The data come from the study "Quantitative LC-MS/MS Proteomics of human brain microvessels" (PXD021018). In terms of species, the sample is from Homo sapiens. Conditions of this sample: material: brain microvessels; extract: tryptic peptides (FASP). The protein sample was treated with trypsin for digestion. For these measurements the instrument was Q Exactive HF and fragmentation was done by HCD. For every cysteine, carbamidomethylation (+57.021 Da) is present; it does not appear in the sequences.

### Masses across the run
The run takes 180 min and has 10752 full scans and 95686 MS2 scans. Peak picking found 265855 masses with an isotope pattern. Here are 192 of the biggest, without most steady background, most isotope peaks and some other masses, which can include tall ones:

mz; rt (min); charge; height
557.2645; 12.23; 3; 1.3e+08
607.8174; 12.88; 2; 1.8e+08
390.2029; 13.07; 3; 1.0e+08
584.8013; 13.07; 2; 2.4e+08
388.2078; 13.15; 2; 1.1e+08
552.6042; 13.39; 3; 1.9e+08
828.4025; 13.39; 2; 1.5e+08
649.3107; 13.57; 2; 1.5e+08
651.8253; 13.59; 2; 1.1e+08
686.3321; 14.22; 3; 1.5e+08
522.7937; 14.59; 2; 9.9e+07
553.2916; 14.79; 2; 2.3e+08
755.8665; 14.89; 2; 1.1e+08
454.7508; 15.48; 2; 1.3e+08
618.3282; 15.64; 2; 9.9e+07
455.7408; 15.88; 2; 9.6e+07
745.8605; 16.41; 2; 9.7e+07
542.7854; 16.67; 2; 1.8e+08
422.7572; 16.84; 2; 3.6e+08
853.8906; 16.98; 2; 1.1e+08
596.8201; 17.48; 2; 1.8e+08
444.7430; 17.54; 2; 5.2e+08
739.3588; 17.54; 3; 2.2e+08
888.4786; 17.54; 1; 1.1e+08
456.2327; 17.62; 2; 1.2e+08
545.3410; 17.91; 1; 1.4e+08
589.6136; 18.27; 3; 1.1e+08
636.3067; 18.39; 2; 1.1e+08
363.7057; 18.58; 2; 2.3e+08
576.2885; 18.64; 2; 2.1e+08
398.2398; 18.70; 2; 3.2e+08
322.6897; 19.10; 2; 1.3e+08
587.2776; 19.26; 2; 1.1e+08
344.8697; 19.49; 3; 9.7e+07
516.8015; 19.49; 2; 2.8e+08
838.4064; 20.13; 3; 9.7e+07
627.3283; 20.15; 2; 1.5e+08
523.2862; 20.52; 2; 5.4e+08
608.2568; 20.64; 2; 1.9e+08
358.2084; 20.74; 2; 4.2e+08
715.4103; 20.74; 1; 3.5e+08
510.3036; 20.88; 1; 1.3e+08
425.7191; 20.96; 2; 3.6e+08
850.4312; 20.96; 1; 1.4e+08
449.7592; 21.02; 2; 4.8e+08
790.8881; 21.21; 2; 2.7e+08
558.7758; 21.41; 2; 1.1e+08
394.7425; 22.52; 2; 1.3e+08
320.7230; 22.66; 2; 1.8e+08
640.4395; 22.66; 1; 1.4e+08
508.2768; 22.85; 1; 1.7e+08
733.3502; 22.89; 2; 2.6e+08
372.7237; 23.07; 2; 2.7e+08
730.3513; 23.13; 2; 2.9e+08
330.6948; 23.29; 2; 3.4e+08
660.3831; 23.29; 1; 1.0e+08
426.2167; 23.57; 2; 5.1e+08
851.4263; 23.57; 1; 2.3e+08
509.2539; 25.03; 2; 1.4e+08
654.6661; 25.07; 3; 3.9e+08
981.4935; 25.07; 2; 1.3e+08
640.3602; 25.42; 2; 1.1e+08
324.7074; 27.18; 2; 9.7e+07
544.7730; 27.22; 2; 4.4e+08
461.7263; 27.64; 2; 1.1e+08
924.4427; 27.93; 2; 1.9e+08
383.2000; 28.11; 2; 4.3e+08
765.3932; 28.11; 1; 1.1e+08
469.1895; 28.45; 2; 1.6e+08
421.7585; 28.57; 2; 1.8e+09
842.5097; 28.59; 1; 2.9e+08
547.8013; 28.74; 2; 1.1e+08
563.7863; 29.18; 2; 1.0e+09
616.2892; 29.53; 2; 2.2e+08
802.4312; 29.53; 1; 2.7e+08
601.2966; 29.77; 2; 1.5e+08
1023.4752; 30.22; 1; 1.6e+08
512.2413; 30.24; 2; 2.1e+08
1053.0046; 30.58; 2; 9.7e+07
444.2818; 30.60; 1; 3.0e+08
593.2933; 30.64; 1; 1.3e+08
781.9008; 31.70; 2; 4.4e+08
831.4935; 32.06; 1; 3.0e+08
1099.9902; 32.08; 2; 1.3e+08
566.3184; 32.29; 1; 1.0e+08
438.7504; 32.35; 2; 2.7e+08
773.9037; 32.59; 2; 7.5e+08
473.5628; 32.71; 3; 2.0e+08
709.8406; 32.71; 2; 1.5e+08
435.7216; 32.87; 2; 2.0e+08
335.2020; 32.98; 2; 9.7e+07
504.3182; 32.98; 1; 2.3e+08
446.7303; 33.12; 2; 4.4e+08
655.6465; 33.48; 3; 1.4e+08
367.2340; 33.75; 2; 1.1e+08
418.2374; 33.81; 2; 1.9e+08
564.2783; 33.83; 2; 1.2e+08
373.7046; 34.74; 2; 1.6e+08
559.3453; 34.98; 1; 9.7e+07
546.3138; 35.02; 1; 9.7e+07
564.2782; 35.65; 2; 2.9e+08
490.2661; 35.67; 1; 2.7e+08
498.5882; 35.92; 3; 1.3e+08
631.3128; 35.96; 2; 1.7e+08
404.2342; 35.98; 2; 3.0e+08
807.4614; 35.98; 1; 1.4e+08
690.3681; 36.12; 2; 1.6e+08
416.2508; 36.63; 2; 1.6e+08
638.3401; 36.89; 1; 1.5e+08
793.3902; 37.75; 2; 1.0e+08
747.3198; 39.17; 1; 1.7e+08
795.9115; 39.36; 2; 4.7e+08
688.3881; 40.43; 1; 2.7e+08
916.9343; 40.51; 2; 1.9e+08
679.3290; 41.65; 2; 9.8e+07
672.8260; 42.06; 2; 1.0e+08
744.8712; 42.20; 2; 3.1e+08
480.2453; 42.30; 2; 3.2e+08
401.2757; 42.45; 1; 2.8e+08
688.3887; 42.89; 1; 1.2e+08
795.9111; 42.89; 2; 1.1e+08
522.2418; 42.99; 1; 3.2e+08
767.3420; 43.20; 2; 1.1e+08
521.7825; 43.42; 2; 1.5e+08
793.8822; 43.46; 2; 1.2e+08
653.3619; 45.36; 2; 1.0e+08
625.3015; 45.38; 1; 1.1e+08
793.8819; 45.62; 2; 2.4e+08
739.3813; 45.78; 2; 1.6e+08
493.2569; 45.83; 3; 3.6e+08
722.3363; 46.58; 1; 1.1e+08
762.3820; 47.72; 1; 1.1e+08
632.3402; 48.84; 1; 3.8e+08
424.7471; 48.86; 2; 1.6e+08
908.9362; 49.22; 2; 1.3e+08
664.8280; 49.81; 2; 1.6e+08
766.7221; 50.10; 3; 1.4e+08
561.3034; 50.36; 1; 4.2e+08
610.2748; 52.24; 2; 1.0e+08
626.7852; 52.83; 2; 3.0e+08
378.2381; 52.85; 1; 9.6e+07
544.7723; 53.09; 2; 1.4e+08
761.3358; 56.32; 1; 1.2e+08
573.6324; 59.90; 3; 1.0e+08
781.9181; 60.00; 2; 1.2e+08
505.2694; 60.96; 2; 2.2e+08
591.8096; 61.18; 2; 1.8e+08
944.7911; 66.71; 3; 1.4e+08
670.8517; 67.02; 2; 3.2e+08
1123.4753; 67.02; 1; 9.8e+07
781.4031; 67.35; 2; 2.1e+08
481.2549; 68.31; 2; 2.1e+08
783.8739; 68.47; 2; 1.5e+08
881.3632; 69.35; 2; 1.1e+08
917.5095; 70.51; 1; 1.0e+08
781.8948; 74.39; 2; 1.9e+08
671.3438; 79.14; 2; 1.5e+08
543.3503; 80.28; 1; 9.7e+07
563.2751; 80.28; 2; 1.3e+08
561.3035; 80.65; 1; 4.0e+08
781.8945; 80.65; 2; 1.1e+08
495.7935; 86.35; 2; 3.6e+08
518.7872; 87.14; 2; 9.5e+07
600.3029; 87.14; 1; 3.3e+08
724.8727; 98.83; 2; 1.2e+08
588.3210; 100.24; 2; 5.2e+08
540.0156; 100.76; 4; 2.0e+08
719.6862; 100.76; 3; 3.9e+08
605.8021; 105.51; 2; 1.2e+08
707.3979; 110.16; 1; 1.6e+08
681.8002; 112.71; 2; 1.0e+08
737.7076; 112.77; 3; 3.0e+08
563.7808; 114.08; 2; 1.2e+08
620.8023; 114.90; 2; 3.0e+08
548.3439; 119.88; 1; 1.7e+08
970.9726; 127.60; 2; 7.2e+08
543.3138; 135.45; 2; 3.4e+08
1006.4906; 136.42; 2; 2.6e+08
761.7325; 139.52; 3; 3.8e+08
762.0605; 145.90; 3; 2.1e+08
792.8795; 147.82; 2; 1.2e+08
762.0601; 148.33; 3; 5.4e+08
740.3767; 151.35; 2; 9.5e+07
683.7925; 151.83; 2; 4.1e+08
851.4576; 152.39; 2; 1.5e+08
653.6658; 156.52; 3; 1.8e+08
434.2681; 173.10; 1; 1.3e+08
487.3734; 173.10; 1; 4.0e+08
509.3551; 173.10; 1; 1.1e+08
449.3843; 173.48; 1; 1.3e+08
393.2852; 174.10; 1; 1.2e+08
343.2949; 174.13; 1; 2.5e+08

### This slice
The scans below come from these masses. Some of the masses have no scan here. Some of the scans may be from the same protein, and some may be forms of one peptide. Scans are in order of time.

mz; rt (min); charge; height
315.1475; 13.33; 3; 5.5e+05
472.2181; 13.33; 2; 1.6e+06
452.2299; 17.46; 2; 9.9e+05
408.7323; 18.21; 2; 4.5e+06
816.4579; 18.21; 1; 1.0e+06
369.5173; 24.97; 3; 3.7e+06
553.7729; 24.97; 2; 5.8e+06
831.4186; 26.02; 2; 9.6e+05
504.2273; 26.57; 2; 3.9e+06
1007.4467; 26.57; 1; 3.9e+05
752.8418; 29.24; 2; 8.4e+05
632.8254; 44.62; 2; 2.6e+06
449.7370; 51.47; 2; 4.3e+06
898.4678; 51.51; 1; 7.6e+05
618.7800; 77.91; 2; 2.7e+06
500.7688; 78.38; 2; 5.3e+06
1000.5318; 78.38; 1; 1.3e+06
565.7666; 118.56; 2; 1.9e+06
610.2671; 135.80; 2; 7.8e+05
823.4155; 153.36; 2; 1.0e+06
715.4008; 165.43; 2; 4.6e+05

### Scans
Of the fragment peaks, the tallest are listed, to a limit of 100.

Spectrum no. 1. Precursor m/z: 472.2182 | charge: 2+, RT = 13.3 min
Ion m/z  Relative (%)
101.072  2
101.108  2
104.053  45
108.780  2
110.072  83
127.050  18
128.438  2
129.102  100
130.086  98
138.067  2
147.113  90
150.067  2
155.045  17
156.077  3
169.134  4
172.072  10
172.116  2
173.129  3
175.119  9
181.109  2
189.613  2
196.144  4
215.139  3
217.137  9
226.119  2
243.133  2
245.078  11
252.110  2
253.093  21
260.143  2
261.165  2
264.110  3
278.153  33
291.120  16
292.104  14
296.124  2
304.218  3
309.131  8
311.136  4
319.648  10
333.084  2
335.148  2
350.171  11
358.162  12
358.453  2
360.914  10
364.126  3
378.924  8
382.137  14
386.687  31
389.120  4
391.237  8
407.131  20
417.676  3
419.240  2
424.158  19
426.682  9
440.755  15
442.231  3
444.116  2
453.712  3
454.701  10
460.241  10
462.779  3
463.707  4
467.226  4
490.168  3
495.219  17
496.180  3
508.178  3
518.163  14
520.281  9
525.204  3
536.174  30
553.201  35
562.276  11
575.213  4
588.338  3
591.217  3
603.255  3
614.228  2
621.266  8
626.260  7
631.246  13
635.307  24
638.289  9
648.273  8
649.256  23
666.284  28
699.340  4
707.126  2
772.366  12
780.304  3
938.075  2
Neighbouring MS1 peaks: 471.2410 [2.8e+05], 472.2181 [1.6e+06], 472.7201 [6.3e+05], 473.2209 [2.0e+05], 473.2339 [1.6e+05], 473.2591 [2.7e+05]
Proposed sequence: GNHDELMK
P(correct): 99%
Not ruled out: none close
Protein: ATP-dependent translocase ABCB1 (ABCB1, P08183)
Marked peaks: 129.10: y1-18, 130.09: y1-17, 147.11: y1, 110.07: Imm-H, 104.05: Imm-M, 553.20: b5, 278.15: y2, 386.69: y6^2, 536.17: b5-17, 666.28: b6, 635.31: y5, 649.26: b6-17, 253.09: internal-HD, 407.13: b4-17, 424.16: b4, 155.05: b2-17, 495.22: internal-HDEL, 291.12: b3-18, 292.10: b3-17, 382.14: internal-HDE, 772.37: y6, 358.16: internal-DEL, 245.08: internal-DE, 172.07: b2, 638.29: a6, 520.28: y4, 309.13: b3, 648.27: b6-18, 391.24: y3, 463.71: precursor-17^2, 496.18: internal-NHDE, 525.20: a5, 780.30: b7-17, 364.13: internal-HDE-18, 215.14: internal-EL-28, 101.11: Imm-K, 252.11: internal-NH, 243.13: internal-EL, 260.14: y2-18

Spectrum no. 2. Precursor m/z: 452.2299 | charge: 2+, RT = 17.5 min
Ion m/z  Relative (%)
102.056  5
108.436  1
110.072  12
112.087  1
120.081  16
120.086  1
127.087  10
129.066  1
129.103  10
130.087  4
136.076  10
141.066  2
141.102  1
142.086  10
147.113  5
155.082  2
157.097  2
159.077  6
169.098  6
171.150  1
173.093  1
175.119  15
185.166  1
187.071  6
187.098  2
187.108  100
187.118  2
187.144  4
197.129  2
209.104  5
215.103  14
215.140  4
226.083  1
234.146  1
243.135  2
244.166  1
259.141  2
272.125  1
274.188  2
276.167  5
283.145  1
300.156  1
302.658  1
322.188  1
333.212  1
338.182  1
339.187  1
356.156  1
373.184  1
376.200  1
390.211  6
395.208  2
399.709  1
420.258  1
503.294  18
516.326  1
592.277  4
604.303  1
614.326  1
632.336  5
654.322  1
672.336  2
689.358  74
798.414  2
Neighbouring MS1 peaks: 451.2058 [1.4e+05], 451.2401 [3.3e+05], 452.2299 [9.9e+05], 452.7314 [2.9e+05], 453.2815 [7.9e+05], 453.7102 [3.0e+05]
Proposed sequence: DVGELNTR
P(correct): 99%
Not ruled out: none close
Protein: ATP-dependent translocase ABCB1 (ABCB1, P08183)
Marked peaks: 187.11: a2, 689.36: y6, 503.29: y4, 175.12: y1, 215.10: b2, 129.10: internal-VG-28, 187.07: internal-GE, 390.21: y3, 159.08: internal-GE-28, 632.34: y5, 102.06: Imm-E, 276.17: y2, 215.14: internal-EL-28, 672.34: y6-17, 157.10: internal-VG, 259.14: y2-17, 243.14: internal-EL, 272.13: b3, 300.16: internal-GEL, 112.09: Imm-R-17, 614.33: y5-18, 373.18: y3-17

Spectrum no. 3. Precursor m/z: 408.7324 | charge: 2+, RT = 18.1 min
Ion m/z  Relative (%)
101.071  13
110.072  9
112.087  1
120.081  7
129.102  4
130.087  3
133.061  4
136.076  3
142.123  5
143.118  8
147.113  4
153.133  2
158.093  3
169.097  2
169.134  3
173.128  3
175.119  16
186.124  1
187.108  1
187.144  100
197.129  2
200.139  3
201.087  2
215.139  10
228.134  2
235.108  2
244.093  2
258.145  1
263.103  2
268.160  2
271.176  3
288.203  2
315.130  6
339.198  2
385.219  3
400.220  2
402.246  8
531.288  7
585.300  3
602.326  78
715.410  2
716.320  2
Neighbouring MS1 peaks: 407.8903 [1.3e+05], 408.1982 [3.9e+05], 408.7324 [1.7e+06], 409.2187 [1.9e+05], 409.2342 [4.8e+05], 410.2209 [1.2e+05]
Proposed sequence: TIAENIR
P(correct): 99%
Not ruled out: none close
Protein: ATP-dependent translocase ABCB1 (ABCB1, P08183) (or a close relative)
Marked peaks: 187.14: a2, 602.33: y5, 175.12: y1, 215.14: b2, 402.25: y3, 531.29: y4, 315.13: internal-AEN, 385.22: y3-17, 200.14: internal-NI-28, 158.09: y1-17, 585.30: y5-17, 271.18: y2-17, 400.22: precursor-17^2, 201.09: internal-AE, 715.41: y6, 288.20: y2, 228.13: internal-NI, 197.13: b2-18, 244.09: internal-EN, 112.09: Imm-R-17

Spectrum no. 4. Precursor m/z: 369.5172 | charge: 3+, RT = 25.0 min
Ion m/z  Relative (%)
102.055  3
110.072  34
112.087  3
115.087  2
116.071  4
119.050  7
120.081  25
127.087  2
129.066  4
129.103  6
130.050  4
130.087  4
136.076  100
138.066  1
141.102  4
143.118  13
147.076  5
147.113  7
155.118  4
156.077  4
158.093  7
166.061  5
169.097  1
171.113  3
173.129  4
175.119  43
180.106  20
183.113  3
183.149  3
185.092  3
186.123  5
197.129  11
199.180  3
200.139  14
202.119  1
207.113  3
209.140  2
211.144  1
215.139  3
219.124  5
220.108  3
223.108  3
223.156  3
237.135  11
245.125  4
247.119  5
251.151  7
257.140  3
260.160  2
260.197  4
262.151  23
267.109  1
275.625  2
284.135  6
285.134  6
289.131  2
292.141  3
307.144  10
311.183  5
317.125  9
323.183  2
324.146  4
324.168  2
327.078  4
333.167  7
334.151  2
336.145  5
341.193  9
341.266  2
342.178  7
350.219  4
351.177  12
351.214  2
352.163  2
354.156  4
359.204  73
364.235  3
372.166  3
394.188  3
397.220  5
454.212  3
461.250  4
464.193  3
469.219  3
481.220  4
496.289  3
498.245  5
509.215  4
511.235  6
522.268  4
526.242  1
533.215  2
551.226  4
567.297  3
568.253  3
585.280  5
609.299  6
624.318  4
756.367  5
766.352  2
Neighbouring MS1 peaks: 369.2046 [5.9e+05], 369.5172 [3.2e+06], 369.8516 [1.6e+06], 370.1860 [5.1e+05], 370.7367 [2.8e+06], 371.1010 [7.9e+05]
Proposed sequence: NVHFSYPSR
P(correct): 99%
Not ruled out: none close
Protein: ATP-dependent translocase ABCB1 (ABCB1, P08183)
Marked peaks: 136.08: Imm-Y, 359.20: y3, 175.12: y1, 110.07: Imm-H, 120.08: Imm-F, 262.15: y2, 180.11: y3^2, 351.18: b3, 237.14: internal-VH, 341.19: y3-18, 333.17: b3-18, 158.09: y1-17, 342.18: y3-17, 285.13: internal-HF, 609.30: y5, 284.14: b5-18^2, 498.25: b4, 585.28: b5, 186.12: a2, 756.37: y6, 481.22: b4-17, 354.16: internal-HFS-18, 245.13: y2-17, 522.27: y4, 112.09: Imm-R-17, 372.17: internal-HFS, 568.25: b5-17, 185.09: internal-PS, 257.14: internal-HF-28, 323.18: a3, 209.14: internal-VH-28, 334.15: b3-17

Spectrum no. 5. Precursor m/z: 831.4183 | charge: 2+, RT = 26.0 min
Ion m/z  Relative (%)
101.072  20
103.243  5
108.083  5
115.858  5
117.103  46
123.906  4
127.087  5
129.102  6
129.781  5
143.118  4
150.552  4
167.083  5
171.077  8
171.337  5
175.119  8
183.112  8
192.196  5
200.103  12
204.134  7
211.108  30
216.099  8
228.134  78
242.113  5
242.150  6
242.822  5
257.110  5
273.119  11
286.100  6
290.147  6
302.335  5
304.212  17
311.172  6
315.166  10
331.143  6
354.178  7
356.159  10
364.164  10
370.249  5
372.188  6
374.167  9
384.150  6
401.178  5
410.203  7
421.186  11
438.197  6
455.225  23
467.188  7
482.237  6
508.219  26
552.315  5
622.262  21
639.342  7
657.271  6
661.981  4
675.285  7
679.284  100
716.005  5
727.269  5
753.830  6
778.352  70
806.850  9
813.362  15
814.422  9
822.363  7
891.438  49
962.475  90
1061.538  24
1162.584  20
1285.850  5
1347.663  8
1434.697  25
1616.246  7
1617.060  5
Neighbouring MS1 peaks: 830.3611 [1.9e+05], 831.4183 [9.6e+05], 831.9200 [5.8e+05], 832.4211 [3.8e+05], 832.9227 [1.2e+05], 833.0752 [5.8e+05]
Proposed sequence: VQSGQTVALVGNSGCGK
P(correct): 99%
Not ruled out: none close
Protein: ATP-dependent translocase ABCB1 (ABCB1, P08183)
Marked peaks: 679.28: y7, 962.48: y10, 228.13: b2, 778.35: y8, 891.44: y9, 211.11: b2-17, 508.22: y5, 1434.70: y15, 1061.54: y11, 622.26: y6, 1162.58: y12, 101.07: Imm-Q, 273.12: internal-QSG, 421.19: y4, 364.16: y3, 315.17: b3, 374.17: internal-SGQT, 1347.66: y14, 216.10: internal-QS, 204.13: y2, 354.18: b4-18, 129.10: y1-18, 372.19: b4, 482.24: b5-18, 401.18: internal-QSGQ

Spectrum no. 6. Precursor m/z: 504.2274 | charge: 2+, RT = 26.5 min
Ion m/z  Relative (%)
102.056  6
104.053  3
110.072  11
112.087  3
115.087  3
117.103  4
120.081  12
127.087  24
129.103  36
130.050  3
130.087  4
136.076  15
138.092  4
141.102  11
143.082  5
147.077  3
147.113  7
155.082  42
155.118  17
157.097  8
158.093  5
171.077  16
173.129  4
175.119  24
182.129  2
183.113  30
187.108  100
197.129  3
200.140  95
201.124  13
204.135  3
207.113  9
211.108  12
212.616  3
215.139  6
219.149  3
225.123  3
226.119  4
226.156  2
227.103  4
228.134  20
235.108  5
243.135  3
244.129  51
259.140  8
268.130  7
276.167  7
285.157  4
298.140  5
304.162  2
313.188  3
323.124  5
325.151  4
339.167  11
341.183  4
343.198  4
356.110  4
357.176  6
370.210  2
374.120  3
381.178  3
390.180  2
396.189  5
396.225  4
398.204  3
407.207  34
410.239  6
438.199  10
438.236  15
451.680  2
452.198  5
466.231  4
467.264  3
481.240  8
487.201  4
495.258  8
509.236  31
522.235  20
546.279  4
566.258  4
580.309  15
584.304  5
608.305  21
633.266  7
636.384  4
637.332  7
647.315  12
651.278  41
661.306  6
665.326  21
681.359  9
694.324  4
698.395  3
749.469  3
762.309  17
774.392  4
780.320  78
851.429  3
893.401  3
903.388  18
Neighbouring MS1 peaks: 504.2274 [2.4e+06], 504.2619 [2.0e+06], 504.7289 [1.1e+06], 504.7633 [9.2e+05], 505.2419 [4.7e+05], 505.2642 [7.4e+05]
Proposed sequence: NLEEDMTR
P(correct): 99%
Not ruled out: none close
Protein: ATP-dependent translocase ABCB1 (ABCB1, P08183)
Marked peaks: 200.14: a2, 780.32: y6, 651.28: y5, 407.21: y3, 175.12: y1, 228.13: b2, 522.24: y4, 762.31: y6-18, 211.11: b2-17, 339.17: b3-18, 438.20: y7-18^2, 259.14: y2-17, 276.17: y2, 633.27: y5-18, 102.06: Imm-E, 357.18: b3, 158.09: y1-17, 487.20: internal-LEED, 356.11: internal-EED-18, 104.05: Imm-M, 374.12: internal-EED, 893.40: y7, 112.09: Imm-R-17, 390.18: y3-17

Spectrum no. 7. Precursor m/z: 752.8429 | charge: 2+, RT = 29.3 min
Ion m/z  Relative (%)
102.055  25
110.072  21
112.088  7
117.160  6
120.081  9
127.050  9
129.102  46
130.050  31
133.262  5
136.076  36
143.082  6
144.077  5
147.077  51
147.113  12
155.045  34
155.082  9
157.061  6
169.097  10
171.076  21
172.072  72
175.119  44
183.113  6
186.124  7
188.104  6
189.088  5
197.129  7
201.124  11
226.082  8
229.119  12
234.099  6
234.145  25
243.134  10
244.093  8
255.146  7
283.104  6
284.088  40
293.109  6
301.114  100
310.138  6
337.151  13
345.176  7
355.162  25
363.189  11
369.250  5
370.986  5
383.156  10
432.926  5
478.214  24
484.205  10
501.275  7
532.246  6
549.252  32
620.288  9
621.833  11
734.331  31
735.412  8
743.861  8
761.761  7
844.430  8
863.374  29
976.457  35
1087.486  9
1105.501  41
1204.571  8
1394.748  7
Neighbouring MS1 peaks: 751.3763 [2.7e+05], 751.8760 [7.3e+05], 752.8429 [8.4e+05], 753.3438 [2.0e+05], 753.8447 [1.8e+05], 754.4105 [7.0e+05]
Proposed sequence: GNEVELENAADESK
P(correct): 99%
Not ruled out: none close
Protein: ATP-dependent translocase ABCB1 (ABCB1, P08183)
Marked peaks: 301.11: b3, 172.07: b2, 129.10: y1-18, 1105.50: y10, 284.09: b3-17, 976.46: y9, 155.05: b2-17, 549.25: y5, 734.33: y7, 863.37: y8, 234.15: y2, 102.06: Imm-E, 478.21: y4, 147.11: y1, 229.12: internal-EV, 363.19: y3, 201.12: internal-EV-28, 383.16: b4-17, 243.13: internal-EL, 620.29: y6, 1087.49: y10-18, 226.08: internal-NE-18, 244.09: internal-NE, 1204.57: y11, 345.18: y3-18, 283.10: b3-18, 143.08: internal-AA, 144.08: a2

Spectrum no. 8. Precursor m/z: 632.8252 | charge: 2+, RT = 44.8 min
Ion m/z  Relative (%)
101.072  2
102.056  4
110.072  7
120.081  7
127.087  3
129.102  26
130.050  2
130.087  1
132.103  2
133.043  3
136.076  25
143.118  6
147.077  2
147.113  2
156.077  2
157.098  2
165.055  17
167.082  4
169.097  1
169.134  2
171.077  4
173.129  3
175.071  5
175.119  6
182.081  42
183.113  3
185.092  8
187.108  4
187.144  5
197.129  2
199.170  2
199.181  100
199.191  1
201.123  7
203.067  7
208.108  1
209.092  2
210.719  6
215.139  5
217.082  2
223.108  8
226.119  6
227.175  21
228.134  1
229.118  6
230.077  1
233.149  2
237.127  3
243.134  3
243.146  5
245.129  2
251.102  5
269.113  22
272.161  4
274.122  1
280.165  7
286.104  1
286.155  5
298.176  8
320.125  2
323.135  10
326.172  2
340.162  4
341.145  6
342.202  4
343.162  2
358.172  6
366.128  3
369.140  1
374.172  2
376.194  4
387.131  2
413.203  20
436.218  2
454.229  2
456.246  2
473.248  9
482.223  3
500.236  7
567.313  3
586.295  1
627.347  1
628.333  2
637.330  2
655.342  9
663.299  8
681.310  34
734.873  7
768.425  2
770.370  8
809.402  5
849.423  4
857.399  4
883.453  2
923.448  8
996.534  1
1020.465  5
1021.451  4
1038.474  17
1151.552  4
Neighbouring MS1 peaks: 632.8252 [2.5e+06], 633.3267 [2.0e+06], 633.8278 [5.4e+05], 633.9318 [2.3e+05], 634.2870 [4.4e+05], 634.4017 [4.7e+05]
Proposed sequence: IIDNKPSIDSY
P(correct): 99%
Not ruled out: none close
Protein: ATP-dependent translocase ABCB1 (ABCB1, P08183)
Marked peaks: 199.18: a2, 182.08: y1, 681.31: y6, 136.08: Imm-Y, 269.11: y2, 227.18: b2, 413.20: internal-PSID, 1038.47: y9, 663.30: y6-18, 923.45: y8, 298.18: internal-PSI, 185.09: internal-PS, 500.24: internal-PSIDS, 280.17: internal-PSI-18, 201.12: internal-SI, 203.07: internal-DS, 229.12: internal-ID, 358.17: internal-DNK, 251.10: y2-18, 243.15: internal-NK, 175.07: internal-DS-28, 1020.47: y9-18, 809.40: y7, 1021.45: y9-17, 167.08: internal-PS-18, 1151.55: y10, 342.20: b3, 173.13: internal-SI-28, 183.11: internal-SI-18, 366.13: y3-18, 567.31: b5-17, 157.10: internal-PS-28, 768.43: b7, 343.16: internal-IDN, 456.25: b4, 230.08: internal-DN, 996.53: b9

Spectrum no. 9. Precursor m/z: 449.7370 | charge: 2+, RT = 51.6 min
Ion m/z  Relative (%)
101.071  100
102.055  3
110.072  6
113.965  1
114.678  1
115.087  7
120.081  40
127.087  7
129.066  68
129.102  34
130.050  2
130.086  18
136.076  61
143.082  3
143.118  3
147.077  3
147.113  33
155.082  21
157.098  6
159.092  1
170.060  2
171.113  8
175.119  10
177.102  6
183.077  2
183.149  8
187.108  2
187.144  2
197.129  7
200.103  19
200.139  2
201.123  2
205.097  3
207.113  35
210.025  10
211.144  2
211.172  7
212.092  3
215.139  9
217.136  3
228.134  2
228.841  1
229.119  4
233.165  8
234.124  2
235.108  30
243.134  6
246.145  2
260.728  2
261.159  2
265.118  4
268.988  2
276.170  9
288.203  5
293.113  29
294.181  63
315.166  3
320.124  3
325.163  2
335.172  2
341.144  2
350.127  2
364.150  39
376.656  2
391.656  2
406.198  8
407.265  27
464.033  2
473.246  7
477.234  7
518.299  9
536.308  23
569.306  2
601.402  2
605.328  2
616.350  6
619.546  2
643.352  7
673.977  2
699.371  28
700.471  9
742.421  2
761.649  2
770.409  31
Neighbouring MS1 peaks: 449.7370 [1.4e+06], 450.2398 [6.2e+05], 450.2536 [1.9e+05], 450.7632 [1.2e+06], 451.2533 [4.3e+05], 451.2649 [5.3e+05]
Proposed sequence: GAAYEIFK
P(correct): 99%
Not ruled out: none close
Protein: ATP-dependent translocase ABCB1 (ABCB1, P08183)
Marked peaks: 101.07: a2, 129.07: b2, 294.18: y2, 136.08: Imm-Y, 120.08: Imm-F, 364.15: internal-AYE, 207.11: internal-AY-28, 129.10: y1-18, 147.11: y1, 770.41: y6, 235.11: internal-AY, 293.11: internal-YE, 699.37: y5, 407.27: y3, 536.31: y4, 200.10: b3, 130.09: y1-17, 276.17: y2-18, 518.30: y4-18, 215.14: internal-EI-28, 406.20: internal-YEI, 233.17: internal-IF-28, 115.09: internal-AA-28, 477.23: internal-AYEI, 243.13: internal-EI, 265.12: internal-YE-28, 102.06: Imm-E, 143.08: internal-AA, 261.16: internal-IF

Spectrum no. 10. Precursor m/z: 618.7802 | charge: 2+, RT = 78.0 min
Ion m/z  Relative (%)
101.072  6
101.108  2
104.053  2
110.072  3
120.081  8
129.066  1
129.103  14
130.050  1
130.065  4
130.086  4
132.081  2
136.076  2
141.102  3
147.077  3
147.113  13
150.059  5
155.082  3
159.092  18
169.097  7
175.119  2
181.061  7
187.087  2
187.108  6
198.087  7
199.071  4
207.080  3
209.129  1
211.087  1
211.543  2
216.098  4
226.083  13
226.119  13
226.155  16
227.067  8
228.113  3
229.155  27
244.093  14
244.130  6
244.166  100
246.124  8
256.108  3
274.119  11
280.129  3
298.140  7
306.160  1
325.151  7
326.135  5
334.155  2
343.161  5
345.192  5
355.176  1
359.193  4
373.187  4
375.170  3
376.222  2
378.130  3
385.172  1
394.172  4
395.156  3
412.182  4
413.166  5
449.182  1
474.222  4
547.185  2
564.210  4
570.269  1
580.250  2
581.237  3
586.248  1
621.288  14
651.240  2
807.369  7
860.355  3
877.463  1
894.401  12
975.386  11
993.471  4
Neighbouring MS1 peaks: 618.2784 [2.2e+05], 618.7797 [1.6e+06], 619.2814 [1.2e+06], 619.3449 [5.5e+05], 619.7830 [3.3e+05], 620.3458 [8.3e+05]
Proposed sequence: QDVSWFDDPK
P(correct): 99%
Not ruled out: none close
Protein: ATP-dependent translocase ABCB1 (ABCB1, P08183)
Marked peaks: 244.17: y2, 159.09: Imm-W, 226.16: y2-18, 129.10: y1-18, 244.09: b2, 621.29: y5, 226.08: b2-18, 147.11: y1, 894.40: y7, 975.39: b8-18, 274.12: internal-SW, 120.08: Imm-F, 227.07: b2-17, 246.12: internal-SW-28, 807.37: y6, 325.15: b3-18, 169.10: internal-VS-18, 187.11: internal-VS, 101.07: a1, 343.16: b3, 326.14: b3-17, 413.17: b4-17, 412.18: b4-18, 359.19: y3, 373.19: internal-VSW, 216.10: a2, 993.47: y8, 130.09: y1-17, 474.22: y4, 564.21: internal-WFDD, 378.13: internal-FDD, 860.36: b7-18, 256.11: internal-SW-18, 334.16: internal-WF, 101.11: Imm-K, 355.18: internal-VSW-18, 306.16: internal-WF-28, 449.18: internal-WFD

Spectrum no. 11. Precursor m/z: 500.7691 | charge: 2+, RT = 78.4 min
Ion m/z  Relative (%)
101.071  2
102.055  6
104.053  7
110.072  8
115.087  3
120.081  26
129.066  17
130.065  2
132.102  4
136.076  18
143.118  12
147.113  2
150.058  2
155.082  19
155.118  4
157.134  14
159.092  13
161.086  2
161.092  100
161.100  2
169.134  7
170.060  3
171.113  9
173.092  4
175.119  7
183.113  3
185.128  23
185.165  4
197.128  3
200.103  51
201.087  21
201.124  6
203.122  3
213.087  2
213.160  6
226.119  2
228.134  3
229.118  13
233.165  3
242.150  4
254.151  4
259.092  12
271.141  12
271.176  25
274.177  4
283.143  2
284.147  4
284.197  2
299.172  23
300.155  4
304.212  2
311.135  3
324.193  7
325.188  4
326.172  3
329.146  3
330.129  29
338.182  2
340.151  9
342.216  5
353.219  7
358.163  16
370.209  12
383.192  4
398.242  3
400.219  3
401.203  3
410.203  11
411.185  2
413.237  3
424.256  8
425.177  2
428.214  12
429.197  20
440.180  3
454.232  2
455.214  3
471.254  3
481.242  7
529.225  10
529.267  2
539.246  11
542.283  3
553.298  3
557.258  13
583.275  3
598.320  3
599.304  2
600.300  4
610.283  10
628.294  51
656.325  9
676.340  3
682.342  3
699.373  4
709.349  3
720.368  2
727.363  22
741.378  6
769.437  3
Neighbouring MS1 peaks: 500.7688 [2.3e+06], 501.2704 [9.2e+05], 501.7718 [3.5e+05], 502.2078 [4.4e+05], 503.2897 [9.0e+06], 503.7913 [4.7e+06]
Proposed sequence: AGAVAEEVLAA
P(correct): 99%
Not ruled out: none close
Protein: ATP-dependent translocase ABCB1 (ABCB1, P08183)
Marked peaks: 161.09: y2, 628.29: b7, 200.10: b3, 330.13: internal-AEE, 271.18: a4, 299.17: b4, 727.36: b8, 429.20: internal-VAEE, 129.07: b2, 358.16: internal-EEV, 370.21: b5, 610.28: b7-18, 340.15: internal-EEV-18, 481.24: b6-18, 102.06: Imm-E, 342.22: a5, 600.30: a7, 300.16: internal-VAE, 242.15: internal-AVA, 274.18: y3, 699.37: a8, 228.13: internal-GAV, 709.35: b8-18, 413.24: internal-EVLA, 101.07: a2, 284.20: internal-VLA

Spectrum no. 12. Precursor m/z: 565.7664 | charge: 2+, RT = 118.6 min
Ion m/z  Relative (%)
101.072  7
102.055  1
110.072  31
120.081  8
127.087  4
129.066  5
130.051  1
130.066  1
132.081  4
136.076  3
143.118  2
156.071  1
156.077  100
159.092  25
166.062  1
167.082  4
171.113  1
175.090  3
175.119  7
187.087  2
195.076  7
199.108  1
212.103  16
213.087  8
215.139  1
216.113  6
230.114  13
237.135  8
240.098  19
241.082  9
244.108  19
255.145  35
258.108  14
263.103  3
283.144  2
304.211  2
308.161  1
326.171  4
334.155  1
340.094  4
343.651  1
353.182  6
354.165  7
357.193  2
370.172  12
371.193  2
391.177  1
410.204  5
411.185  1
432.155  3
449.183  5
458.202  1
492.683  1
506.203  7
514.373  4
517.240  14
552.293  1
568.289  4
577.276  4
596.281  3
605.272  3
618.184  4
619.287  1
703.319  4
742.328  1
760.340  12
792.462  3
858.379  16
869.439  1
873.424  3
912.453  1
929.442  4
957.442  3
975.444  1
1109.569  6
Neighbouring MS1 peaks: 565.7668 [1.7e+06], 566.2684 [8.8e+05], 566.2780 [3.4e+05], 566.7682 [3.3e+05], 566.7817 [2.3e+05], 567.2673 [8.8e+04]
Proposed sequence: QEIGWFDVH
P(correct): 99%
Not ruled out: none close
Protein: ATP-dependent translocase ABCB1 (ABCB1, P08183)
Marked peaks: 156.08: y1, 255.15: y2, 110.07: Imm-H, 159.09: Imm-W, 240.10: b2-18, 244.11: internal-GW, 858.38: b7-18, 258.11: b2, 517.24: y4, 230.11: a2, 760.34: y6, 370.17: y3, 241.08: b2-17, 237.14: y2-18, 120.08: Imm-F, 506.20: internal-GWFD, 101.07: a1, 354.17: b3-17, 216.11: internal-GW-28, 353.18: b3-18, 449.18: internal-WFD, 410.20: b4-18, 703.32: y5, 596.28: b5-18, 873.42: y7, 957.44: b8-18, 263.10: internal-FD, 357.19: internal-IGW, 371.19: b3, 143.12: internal-IG-28, 171.11: internal-IG, 391.18: internal-GWF, 411.19: b4-17, 102.06: Imm-E, 334.16: internal-WF, 742.33: y6-18

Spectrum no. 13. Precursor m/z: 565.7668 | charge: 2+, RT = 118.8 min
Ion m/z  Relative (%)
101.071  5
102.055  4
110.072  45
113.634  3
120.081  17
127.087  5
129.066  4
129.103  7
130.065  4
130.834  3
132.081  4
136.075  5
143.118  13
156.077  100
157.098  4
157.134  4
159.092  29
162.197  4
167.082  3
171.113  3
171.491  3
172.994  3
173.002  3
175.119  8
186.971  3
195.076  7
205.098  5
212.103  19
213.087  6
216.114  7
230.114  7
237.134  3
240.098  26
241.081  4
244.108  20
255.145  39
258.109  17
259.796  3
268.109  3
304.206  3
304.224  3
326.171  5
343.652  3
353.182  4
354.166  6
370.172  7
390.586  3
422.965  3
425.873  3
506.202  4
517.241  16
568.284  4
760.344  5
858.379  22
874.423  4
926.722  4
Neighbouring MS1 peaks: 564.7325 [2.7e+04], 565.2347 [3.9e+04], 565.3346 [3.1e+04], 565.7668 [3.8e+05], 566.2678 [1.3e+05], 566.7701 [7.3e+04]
The same precursor as scan 12 and at about the same time. The peaks in common include scan 12's b2, y1, y2, y3, y4 and y6.
Proposed sequence: QEIGWFDVH
P(correct): 99%
Not ruled out: none close
Protein: ATP-dependent translocase ABCB1 (ABCB1, P08183)
Marked peaks: 156.08: y1, 110.07: Imm-H, 255.15: y2, 159.09: Imm-W, 240.10: b2-18, 858.38: b7-18, 244.11: internal-GW, 120.08: Imm-F, 258.11: b2, 517.24: y4, 143.12: internal-IG-28, 370.17: y3, 230.11: a2, 216.11: internal-GW-28, 354.17: b3-17, 760.34: y6, 101.07: a1, 506.20: internal-GWFD, 241.08: b2-17, 102.06: Imm-E, 353.18: b3-18, 171.11: internal-IG, 237.13: y2-18

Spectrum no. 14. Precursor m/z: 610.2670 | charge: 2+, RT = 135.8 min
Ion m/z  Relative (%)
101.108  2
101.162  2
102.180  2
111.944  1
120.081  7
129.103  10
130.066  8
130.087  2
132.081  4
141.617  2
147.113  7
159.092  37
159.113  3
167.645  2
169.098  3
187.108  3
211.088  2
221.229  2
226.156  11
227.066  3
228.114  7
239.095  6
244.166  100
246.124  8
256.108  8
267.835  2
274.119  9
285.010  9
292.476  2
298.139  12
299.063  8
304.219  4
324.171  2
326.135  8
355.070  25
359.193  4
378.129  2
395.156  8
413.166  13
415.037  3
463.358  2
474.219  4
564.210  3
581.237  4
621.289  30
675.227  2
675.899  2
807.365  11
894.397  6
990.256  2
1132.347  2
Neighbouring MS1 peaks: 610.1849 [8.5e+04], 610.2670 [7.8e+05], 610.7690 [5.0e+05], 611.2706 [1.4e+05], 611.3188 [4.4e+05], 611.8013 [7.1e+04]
Relative to scan 10, the neutral mass is about 17.03 Da lighter. Shared peaks include that scan's y1, y2, y3, y4, y5, y6 and y7. Moved by the same mass: that scan's b2 to 227.07, b3 to 326.14.
Proposed sequence: (pyro)-QDVSWFDDPK
P(correct): 99%
Not ruled out: none close
Protein: ATP-dependent translocase ABCB1 (ABCB1, P08183)
Marked peaks: 244.17: y2, 159.09: Imm-W, 621.29: y5, 413.17: b4, 298.14: a3, 226.16: y2-18, 807.37: y6, 129.10: y1-18, 274.12: internal-SW, 256.11: internal-SW-18, 246.12: internal-SW-28, 395.16: b4-18, 326.14: b3, 120.08: Imm-F, 147.11: y1, 894.40: y7, 474.22: y4, 359.19: y3, 581.24: b5-18, 227.07: b2, 187.11: internal-VS, 159.11: internal-VS-28, 169.10: internal-VS-18, 564.21: internal-WFDD, 130.09: y1-17, 101.11: Imm-K, 378.13: internal-FDD

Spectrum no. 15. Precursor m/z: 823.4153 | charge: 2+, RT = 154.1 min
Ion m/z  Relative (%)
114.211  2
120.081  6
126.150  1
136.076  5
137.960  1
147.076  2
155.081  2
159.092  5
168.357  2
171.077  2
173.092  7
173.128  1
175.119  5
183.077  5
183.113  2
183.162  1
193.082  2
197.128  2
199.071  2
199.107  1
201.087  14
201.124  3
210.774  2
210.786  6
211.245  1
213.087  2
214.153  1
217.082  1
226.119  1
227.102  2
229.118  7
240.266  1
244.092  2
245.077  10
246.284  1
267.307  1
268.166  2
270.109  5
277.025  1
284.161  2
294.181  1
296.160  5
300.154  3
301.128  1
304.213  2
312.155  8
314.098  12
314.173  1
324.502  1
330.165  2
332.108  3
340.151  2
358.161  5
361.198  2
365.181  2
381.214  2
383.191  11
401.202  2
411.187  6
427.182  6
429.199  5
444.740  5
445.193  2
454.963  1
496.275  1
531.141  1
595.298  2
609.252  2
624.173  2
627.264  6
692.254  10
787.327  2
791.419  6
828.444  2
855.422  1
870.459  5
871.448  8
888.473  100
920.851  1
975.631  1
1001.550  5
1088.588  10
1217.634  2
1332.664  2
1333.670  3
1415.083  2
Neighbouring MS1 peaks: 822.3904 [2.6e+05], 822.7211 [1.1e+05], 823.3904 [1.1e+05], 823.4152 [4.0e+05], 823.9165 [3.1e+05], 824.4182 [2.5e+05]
Proposed sequence: EALDESIPPVSFWR
P(correct): 99%
Not ruled out: none close
Protein: ATP-dependent translocase ABCB1 (ABCB1, P08183)
Marked peaks: 888.47: y7, 201.09: b2, 314.10: internal-DES-18, 1088.59: y9, 245.08: internal-DE, 312.16: internal-ESI-18, 871.45: y7-17, 229.12: internal-LD, 173.09: a2, 120.08: Imm-F, 791.42: y6, 411.19: b4-18, 627.26: b6-18, 296.16: b3-18, 429.20: b4, 183.08: b2-18, 1001.55: y8, 870.46: y7-18, 159.09: Imm-W, 175.12: y1, 444.74: y7^2, 358.16: internal-LDE, 300.15: internal-ALD, 332.11: internal-DES, 201.12: internal-SI, 1333.67: y11 13C, 401.20: a4, 183.11: internal-SI-18, 445.19: internal-LDES, 1217.63: y10, 340.15: internal-LDE-18, 199.07: internal-ES-18, 1332.66: y11, 595.30: y4, 284.16: internal-PVS, 330.17: internal-ESI, 361.20: y2, 381.21: internal-PPVS, 197.13: internal-PV, 294.18: internal-PPV, 173.13: internal-SI-28, 217.08: internal-ES, 314.17: b3

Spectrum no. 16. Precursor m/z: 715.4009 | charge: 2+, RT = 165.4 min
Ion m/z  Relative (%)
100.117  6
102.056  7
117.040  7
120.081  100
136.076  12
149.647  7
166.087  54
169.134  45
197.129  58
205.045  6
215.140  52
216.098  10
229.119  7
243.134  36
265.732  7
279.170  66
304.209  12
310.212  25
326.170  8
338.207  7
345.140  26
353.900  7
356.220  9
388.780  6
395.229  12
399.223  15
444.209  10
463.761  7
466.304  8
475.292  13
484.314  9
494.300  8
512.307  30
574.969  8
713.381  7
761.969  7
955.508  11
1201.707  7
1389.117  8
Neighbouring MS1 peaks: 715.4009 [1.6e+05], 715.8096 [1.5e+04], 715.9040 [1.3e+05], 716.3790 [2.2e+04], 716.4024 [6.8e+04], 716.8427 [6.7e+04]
Proposed sequence: EIIGVVSQEPVLF
P(correct): 99%
Not ruled out: none close
Protein: ATP-dependent translocase ABCB1 (ABCB1, P08183) (or a close relative)
Marked peaks: 120.08: Imm-F, 279.17: y2, 197.13: internal-PV, 166.09: y1, 215.14: a2, 169.13: internal-PV-28, 243.13: b2, 512.31: b5, 345.14: internal-SQE, 310.21: internal-PVL, 475.29: y4, 395.23: b4-18, 955.51: b9, 444.21: internal-VSQE, 216.10: internal-SQ, 484.31: a5, 356.22: b3, 494.30: b5-18, 326.17: internal-EPV, 102.06: a1, 338.21: b3-18

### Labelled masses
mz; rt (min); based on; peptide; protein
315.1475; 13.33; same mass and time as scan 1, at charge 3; GNHDELMK; ABCB1
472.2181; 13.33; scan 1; GNHDELMK; ABCB1
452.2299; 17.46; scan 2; DVGELNTR; ABCB1
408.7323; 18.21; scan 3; TIAENIR; ABCB1 (or a close relative)
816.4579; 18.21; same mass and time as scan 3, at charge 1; TIAENIR; ABCB1 (or a close relative)
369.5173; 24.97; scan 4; NVHFSYPSR; ABCB1
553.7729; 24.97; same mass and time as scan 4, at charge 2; NVHFSYPSR; ABCB1
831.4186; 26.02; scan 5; VQSGQTVALVGNSGCGK; ABCB1
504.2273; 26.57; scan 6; NLEEDMTR; ABCB1
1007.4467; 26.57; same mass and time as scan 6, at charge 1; NLEEDMTR; ABCB1
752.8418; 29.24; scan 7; GNEVELENAADESK; ABCB1
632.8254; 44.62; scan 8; IIDNKPSIDSY; ABCB1
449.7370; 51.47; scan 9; GAAYEIFK; ABCB1
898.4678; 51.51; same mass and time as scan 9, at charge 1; GAAYEIFK; ABCB1
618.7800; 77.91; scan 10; QDVSWFDDPK; ABCB1
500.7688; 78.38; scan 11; AGAVAEEVLAA; ABCB1
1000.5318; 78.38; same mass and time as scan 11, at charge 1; AGAVAEEVLAA; ABCB1
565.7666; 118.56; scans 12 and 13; QEIGWFDVH; ABCB1
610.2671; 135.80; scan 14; (pyro)-QDVSWFDDPK; ABCB1
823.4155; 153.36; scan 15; EALDESIPPVSFWR; ABCB1
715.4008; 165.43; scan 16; EIIGVVSQEPVLF; ABCB1 (or a close relative)

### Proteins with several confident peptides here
- Scans 1, 2, 3, 4, 5, 6, 7, 8, 9, 10, 11, 12, 13, 14, 15 and 16: 14 peptides of ATP-dependent translocase ABCB1 (ABCB1, P08183). These scans cover residues 106-113, 158-174, 250-260, 360-378, 396-404, 417-433, 468-480, 483-489, 610-617, 632-645, 686-699 and 799-808 of its 1280 residues. 2 of the peptides could also come from a close relative.